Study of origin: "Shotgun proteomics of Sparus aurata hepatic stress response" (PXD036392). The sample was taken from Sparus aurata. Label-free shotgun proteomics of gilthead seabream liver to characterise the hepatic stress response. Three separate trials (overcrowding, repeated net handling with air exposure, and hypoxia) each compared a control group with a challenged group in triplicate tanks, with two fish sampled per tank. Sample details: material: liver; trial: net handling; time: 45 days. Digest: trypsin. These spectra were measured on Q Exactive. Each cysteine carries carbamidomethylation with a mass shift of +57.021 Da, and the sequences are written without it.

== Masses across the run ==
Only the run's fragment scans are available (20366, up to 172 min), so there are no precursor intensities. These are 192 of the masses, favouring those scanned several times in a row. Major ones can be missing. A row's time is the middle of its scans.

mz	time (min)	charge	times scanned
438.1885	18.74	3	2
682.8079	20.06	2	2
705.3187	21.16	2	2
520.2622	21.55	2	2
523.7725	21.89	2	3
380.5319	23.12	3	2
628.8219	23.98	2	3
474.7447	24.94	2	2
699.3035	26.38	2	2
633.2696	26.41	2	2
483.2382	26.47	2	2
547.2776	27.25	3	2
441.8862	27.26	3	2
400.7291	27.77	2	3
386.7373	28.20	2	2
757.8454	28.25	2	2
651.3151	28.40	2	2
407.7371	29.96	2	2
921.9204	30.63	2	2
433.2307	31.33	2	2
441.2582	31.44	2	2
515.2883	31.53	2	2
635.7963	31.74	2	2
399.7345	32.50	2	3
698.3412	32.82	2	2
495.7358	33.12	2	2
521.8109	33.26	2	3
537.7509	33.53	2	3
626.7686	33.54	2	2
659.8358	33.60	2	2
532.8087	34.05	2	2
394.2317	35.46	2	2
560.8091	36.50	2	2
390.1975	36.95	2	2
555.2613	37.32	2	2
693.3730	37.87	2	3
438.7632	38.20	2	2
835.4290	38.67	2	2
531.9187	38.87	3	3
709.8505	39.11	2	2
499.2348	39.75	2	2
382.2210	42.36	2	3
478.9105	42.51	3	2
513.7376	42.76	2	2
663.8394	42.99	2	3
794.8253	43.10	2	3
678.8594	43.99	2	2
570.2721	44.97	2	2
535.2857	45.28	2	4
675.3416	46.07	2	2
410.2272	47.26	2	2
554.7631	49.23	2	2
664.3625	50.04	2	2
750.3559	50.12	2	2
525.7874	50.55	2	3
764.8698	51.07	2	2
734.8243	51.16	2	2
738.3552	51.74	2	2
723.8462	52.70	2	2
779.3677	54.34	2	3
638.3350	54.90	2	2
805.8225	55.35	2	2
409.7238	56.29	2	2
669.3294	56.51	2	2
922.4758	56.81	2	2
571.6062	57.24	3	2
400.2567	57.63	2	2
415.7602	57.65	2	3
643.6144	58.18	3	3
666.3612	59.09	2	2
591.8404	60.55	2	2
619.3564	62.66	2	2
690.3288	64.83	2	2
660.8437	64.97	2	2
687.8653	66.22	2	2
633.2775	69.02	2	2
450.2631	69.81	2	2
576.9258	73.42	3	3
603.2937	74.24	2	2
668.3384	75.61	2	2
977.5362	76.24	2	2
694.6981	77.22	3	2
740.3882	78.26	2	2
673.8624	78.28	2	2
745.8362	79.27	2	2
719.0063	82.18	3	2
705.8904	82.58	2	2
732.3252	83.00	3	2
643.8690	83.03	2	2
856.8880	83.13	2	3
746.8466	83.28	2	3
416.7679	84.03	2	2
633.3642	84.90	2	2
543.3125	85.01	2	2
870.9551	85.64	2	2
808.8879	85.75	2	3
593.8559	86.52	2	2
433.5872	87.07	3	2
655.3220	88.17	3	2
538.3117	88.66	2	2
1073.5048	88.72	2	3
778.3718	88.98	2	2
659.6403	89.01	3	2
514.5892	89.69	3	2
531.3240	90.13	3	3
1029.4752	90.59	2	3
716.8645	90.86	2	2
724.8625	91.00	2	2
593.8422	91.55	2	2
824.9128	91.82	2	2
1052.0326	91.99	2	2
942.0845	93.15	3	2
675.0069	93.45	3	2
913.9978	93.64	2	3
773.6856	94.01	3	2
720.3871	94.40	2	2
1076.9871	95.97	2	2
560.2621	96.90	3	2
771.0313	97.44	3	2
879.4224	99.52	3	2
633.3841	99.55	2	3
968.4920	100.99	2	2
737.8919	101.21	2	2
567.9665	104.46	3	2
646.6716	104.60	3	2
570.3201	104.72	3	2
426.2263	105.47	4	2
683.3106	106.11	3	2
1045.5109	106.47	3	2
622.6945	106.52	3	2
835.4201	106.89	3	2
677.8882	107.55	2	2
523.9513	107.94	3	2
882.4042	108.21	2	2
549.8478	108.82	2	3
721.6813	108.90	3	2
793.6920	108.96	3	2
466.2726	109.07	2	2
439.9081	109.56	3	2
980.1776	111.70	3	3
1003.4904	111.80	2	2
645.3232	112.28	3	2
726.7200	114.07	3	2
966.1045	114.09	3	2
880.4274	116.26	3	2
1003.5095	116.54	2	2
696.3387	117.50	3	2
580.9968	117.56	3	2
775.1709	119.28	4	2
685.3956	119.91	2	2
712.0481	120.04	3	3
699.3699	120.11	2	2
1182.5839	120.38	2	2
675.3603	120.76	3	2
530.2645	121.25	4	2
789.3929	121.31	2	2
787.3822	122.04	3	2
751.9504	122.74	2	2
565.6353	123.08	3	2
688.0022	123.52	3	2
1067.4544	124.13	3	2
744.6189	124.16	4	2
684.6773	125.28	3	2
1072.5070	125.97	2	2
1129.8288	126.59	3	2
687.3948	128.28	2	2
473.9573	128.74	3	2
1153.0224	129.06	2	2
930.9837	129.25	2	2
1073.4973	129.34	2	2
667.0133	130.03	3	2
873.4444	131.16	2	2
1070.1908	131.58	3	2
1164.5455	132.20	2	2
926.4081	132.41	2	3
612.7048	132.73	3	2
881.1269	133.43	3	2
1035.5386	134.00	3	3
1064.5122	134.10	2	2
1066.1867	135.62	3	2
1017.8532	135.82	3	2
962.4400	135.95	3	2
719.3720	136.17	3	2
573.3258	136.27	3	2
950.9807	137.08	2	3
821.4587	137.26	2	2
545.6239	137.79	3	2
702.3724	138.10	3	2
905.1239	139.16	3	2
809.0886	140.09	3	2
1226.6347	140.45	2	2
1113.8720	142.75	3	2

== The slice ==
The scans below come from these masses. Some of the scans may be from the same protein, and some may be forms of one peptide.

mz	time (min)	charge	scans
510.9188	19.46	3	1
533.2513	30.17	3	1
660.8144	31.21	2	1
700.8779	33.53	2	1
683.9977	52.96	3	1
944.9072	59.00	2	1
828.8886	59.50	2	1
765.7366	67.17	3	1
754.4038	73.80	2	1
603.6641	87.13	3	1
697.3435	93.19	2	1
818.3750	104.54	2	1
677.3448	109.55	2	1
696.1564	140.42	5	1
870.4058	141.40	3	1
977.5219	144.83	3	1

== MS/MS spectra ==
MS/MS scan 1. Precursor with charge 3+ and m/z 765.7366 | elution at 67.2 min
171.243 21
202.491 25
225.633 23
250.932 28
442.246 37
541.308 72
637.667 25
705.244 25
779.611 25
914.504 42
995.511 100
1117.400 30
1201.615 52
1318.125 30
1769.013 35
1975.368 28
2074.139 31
Fragment annotation: 541.308 is y5, 995.511 is y9, 914.504 is b8, 1201.615 is b11
ID: RVQNTTLTETGVPLEDPATPR
Chance of being right: 60%
From: DIS3-like exonuclease 2 (dis3l2, A0A671VHZ4), if the peptide is right

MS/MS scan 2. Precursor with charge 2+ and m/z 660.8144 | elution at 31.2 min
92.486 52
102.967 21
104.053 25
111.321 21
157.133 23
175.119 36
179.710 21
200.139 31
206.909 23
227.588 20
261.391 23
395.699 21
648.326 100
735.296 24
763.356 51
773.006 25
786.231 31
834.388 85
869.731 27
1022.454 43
Fragment annotation: 175.119 is y1, 648.326 is y6, 763.356 is y7, 834.388 is y8, 1022.454 is y10, 157.133 is a2, 104.053 is imm. M
ID: IANGMADGTESVR
Chance of being right: 90%
From: ATP-binding cassette sub-family F member 3 (ABCF3, A0A671TF75)

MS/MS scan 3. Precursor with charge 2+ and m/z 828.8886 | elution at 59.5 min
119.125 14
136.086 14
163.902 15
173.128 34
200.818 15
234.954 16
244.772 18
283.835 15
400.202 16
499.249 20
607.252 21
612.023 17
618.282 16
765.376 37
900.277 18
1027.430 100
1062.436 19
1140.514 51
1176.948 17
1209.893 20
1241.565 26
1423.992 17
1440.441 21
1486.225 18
Fragment annotation: 1027.430 is y9, 1140.514 is y10, 1241.565 is y11, 499.249 is b5-H2O, 173.128 is a2
ID: SLNTTLGDDEYTTAR
Chance of being right: 60%
From: DIS3-like exonuclease 2 (dis3l2, A0A671VHZ4), if the peptide is right

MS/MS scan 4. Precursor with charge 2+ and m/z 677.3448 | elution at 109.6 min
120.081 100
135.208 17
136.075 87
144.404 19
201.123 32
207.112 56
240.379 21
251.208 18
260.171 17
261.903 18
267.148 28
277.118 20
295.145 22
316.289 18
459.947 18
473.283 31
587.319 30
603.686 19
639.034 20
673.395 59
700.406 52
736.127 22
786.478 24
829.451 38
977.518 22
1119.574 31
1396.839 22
Fragment annotation: 473.283 is y4, 673.395 is y6, 786.478 is y7, 1119.574 is y10, 207.112 is a2, 136.075 is imm. Y
ID: YASDMLSLALNR
Chance of being right: 90%
From: 3-keto-steroid reductase/17-beta-hydroxysteroid dehydrogenase 7 (HSD17B7, A0A671UME1)

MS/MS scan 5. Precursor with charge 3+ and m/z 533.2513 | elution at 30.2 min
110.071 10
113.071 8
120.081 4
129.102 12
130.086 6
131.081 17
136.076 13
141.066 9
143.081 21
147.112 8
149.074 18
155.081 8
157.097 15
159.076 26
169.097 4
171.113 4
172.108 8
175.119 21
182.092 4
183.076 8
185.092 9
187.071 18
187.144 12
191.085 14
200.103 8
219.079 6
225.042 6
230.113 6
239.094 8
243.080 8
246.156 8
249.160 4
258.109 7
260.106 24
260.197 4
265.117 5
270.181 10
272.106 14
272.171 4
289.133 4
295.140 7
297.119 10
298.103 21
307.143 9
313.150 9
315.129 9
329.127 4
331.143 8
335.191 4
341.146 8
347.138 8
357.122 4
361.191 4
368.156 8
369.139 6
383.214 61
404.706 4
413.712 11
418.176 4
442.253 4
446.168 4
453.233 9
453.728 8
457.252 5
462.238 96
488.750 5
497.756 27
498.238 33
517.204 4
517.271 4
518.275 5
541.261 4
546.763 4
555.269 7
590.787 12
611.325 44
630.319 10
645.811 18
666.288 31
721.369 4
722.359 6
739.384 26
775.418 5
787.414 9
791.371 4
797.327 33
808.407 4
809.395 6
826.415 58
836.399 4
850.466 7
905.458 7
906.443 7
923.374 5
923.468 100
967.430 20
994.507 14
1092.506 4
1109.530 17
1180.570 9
Fragment annotation: 147.112 is y1, 307.143 is y2, 517.271 is y4, 905.458 is y7, 453.233 is y7++, 347.138 is b5++, 129.102 is y1-H2O, 130.086 is y1-NH3, 136.076 is imm. Y
ID: [Acetyl]-GRCNYTMRPLCK
Chance of being right: 90%
From: Tripartite motif containing 35-12 (A0A671W587)

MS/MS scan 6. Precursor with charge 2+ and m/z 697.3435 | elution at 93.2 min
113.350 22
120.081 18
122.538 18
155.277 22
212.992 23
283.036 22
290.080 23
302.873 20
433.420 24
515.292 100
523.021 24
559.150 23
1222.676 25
Fragment annotation: 515.292 is y5, 290.080 is b2, 120.081 is imm. F
ID: ECIFTIDPATAR
Chance of being right: 60%
From: DIS3-like exonuclease 2 (dis3l2, A0A671VHZ4), if the peptide is right

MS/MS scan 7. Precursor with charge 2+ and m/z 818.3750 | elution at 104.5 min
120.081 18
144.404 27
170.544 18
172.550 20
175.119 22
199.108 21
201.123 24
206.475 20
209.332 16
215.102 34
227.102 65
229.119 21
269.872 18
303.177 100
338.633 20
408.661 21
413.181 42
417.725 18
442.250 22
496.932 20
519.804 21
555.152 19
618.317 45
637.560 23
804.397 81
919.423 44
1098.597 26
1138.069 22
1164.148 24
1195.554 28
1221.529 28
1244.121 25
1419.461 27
Fragment annotation: 175.119 is y1, 303.177 is y2, 618.317 is y5, 804.397 is y6, 919.423 is y7, 1221.529 is y10, 215.102 is b2
ID: VDISNGMDWSLDQR
Chance of being right: 99%
From: Regucalcin (RGN, A0A671YSJ5)

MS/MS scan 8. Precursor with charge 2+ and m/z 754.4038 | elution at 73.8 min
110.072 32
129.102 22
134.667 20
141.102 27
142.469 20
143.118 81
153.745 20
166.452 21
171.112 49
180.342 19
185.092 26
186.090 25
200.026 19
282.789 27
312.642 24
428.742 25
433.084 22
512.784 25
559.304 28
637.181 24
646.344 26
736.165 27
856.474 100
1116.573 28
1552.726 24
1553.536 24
Fragment annotation: 559.304 is y5, 646.344 is y6, 856.474 is y8, 428.742 is y8++, 512.784 is y10++, 171.112 is b2, 129.102 is y1-H2O, 143.118 is a2, 185.092 is internal PS
ID: GIEPSPAPLSPSDIK
Chance of being right: 90%
From: Ubiquitin recognition factor in ER-associated degradation protein 1 (UFD1, A0A671TFY7)

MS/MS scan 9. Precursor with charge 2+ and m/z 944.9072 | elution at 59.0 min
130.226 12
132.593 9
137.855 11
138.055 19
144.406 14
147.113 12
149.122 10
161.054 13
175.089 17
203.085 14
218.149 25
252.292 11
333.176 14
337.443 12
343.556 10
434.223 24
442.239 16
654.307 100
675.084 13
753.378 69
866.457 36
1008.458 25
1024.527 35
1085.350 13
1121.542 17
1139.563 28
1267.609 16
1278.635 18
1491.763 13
Fragment annotation: 147.113 is y1, 218.149 is y2, 333.176 is y3, 434.223 is y4, 654.307 is y6, 753.378 is y7, 866.457 is y8, 1024.527 is y10, 1139.563 is y11, 1267.609 is y12, 203.085 is b2, 1121.542 is y11-H2O, 175.089 is a2
ID: MADGSCQDSAIVGYTDAK
Chance of being right: 99%
From: Profilin (pfn2, A0A671Z4F9)

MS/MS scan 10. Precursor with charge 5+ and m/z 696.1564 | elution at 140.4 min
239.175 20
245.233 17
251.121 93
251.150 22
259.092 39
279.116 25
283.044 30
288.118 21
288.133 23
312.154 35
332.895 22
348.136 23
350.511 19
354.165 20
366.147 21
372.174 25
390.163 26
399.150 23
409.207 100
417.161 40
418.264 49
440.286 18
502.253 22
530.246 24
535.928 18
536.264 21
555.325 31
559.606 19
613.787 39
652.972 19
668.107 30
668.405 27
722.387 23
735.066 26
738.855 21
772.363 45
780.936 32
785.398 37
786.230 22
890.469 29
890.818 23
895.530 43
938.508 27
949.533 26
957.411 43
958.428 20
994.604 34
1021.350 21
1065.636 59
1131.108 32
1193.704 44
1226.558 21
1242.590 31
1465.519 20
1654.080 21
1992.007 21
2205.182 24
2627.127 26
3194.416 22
Fragment annotation: 418.264 is y4, 555.325 is y5, 668.405 is y6, 895.530 is y8, 994.604 is y9, 1065.636 is y10, 1193.704 is y11, 949.533 is y17++, 1131.108 is y20++, 890.469 is y24+++, 279.116 is b2, 366.147 is b3, 348.136 is b3-H2O, 251.121 is a2, 288.118 is internal SAE, 312.154 is internal PVD, 354.165 is internal EEL-H2O, 372.174 is internal EEL, 409.207 is internal PPVD, 417.161 is internal SAEE, 440.286 is internal VLNL
ID: MFSAEELPPVDPEHPIDEIHQAVLNLHSIAK
Chance of being right: 90%
From: DIS3-like exonuclease 2 (dis3l2, A0A671VHZ4)

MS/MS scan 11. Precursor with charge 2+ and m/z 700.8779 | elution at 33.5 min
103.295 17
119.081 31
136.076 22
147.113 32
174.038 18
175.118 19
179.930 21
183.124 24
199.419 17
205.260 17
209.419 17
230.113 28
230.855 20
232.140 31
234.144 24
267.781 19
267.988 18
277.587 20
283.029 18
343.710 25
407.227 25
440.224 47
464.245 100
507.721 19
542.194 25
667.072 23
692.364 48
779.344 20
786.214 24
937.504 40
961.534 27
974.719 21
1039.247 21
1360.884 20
Fragment annotation: 175.118 is y1, 464.245 is y4, 692.364 is y6, 961.534 is y9, 440.224 is b4, 937.504 is b9
ID: RAPDAVVIDSTTR
Chance of being right: 90%
From: Peroxisomal multifunctional enzyme type 2 (HSD17B4, A0A671UV56)

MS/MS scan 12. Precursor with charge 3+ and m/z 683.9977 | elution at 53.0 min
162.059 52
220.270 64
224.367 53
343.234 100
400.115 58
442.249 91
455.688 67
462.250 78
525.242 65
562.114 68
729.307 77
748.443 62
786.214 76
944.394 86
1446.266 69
Fragment annotation: 343.234 is y3, 729.307 is b6, 944.394 is b8
ID: TMIDHMTNPNSQSHLPVK
Chance of being right: 60%
From: Triokinase/FMN cyclase (TKFC, A0A671VJH6), if the peptide is right

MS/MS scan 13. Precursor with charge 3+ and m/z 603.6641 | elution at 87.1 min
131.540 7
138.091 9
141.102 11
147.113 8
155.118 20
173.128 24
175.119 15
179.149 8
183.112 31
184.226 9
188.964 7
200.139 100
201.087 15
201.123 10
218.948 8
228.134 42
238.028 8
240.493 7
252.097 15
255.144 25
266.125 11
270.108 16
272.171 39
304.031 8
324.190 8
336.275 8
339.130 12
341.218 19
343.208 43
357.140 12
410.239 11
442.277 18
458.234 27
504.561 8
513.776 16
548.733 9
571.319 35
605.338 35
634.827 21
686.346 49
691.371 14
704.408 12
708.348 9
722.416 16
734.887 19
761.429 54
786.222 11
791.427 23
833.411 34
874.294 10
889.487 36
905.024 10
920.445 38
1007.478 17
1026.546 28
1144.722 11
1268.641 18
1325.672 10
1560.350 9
Fragment annotation: 175.119 is y1, 272.171 is y2, 442.277 is y4, 605.338 is y5, 704.408 is y6, 761.429 is y7, 889.487 is y8, 1026.546 is y9, 513.776 is y9++, 1268.641 is y12, 634.827 is y12++, 691.371 is y13++, 734.887 is y14++, 791.427 is y15++, 228.134 is b2, 341.218 is b3, 255.144 is y2-NH3, 324.190 is b3-NH3, 410.239 is b4-H2O, 200.139 is a2, 173.128 is internal IS-CO, 183.112 is internal IS-H2O, 201.123 is internal IS, 266.125 is internal QH
ID: NLISIGGQHQGVYGLPR
Chance of being right: 99%
From: Palmitoyl-protein thioesterase 1 (PPT1, A0A671U3Z8)

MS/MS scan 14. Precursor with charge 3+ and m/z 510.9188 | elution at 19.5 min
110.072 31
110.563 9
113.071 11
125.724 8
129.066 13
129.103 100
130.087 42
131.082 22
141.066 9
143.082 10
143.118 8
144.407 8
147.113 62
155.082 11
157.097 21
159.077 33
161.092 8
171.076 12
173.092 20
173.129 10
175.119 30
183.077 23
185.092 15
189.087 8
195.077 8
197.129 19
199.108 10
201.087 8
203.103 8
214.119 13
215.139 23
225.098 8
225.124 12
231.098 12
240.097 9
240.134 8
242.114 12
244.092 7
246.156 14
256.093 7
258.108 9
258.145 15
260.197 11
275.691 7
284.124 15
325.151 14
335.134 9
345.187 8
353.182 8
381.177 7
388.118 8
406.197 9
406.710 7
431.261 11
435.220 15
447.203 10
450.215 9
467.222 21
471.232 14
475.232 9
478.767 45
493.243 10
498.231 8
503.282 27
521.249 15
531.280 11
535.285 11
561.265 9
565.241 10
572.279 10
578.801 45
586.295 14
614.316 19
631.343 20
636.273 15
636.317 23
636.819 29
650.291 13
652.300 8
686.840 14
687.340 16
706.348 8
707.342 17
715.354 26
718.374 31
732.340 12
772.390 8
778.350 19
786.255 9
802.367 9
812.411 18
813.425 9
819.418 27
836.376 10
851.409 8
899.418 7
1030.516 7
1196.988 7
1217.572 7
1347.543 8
Fragment annotation: 147.113 is y1, 531.280 is y5, 715.354 is y7, 812.411 is y8, 406.710 is y8++, 535.285 is y10++, 578.801 is y11++, 636.317 is y12++, 686.840 is y13++, 159.077 is b2, 129.103 is y1-H2O, 130.087 is y1-NH3, 258.145 is y2-H2O, 706.348 is y14-H2O++, 141.066 is b2-H2O, 242.114 is b3-H2O, 131.082 is a2, 345.187 is internal STR, 636.819 is y12++ isotope, 687.340 is y13++ isotope
ID: TGTDSTRPPSGPTEK
Chance of being right: 99%
From: Protein MON2 homolog (MON2, A0A671Z071)

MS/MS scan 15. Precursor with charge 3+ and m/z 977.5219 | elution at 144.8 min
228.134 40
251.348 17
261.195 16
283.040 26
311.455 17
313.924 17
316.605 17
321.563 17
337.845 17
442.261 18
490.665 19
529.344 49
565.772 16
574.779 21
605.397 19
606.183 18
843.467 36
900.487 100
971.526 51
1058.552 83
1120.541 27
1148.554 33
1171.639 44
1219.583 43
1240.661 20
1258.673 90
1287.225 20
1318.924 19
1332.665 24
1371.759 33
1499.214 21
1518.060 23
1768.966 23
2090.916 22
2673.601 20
Fragment annotation: 529.344 is y4, 843.467 is y7, 900.487 is y8, 971.526 is y9, 1058.552 is y10, 1171.639 is y11, 1258.673 is y12, 1371.759 is y13, 1148.554 is b12, 574.779 is b12++, 1219.583 is b13, 1332.665 is b14, 1240.661 is y12-H2O, 565.772 is b12-H2O++, 228.134 is internal IN
ID: IRGFGGAMTDAAAINILSLSAGAQDQLLR
Chance of being right: 90%
From: Glucosylceramidase (GBA1, A0A671WHI4)

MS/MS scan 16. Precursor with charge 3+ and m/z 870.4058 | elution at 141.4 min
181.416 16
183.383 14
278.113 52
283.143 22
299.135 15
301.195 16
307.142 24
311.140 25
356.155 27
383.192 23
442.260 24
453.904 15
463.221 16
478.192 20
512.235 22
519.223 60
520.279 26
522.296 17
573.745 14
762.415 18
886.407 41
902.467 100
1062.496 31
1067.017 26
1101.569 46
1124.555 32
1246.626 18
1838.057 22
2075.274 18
Fragment annotation: 520.279 is y4, 902.467 is y8, 1062.496 is y9, 1246.626 is y11, 278.113 is b3, 478.192 is b5, 383.192 is internal PAVD, 512.235 is internal PAVDE
ID: YGGAEPGDRTMLDALCPAVDELMK
Chance of being right: 90%
From: Triokinase/FMN cyclase (TKFC, A0A671VJH6)

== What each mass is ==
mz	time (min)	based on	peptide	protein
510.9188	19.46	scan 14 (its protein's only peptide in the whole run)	TGTDSTRPPSGPTEK	MON2 (rests on one peptide)
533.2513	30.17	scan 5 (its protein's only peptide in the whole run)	[Acetyl]-GRCNYTMRPLCK	Tripartite motif containing 35-12 (A0A671W587) (rests on one peptide)
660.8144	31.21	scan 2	IANGMADGTESVR	ABCF3
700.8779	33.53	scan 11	RAPDAVVIDSTTR	HSD17B4
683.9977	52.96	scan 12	TMIDHMTNPNSQSHLPVK (uncertain)	TKFC, if the peptide is right
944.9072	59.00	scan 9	MADGSCQDSAIVGYTDAK	pfn2
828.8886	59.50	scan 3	SLNTTLGDDEYTTAR (uncertain)	dis3l2, if the peptide is right
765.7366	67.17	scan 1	RVQNTTLTETGVPLEDPATPR (uncertain)	dis3l2, if the peptide is right
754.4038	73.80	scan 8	GIEPSPAPLSPSDIK	UFD1
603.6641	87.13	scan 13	NLISIGGQHQGVYGLPR	PPT1
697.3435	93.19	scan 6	ECIFTIDPATAR (uncertain)	dis3l2, if the peptide is right
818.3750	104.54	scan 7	VDISNGMDWSLDQR	RGN
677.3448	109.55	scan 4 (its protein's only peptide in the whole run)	YASDMLSLALNR	HSD17B7 (rests on one peptide)
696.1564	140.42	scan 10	MFSAEELPPVDPEHPIDEIHQAVLNLHSIAK	dis3l2
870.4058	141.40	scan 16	YGGAEPGDRTMLDALCPAVDELMK	TKFC
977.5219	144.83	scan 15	IRGFGGAMTDAAAINILSLSAGAQDQLLR	GBA1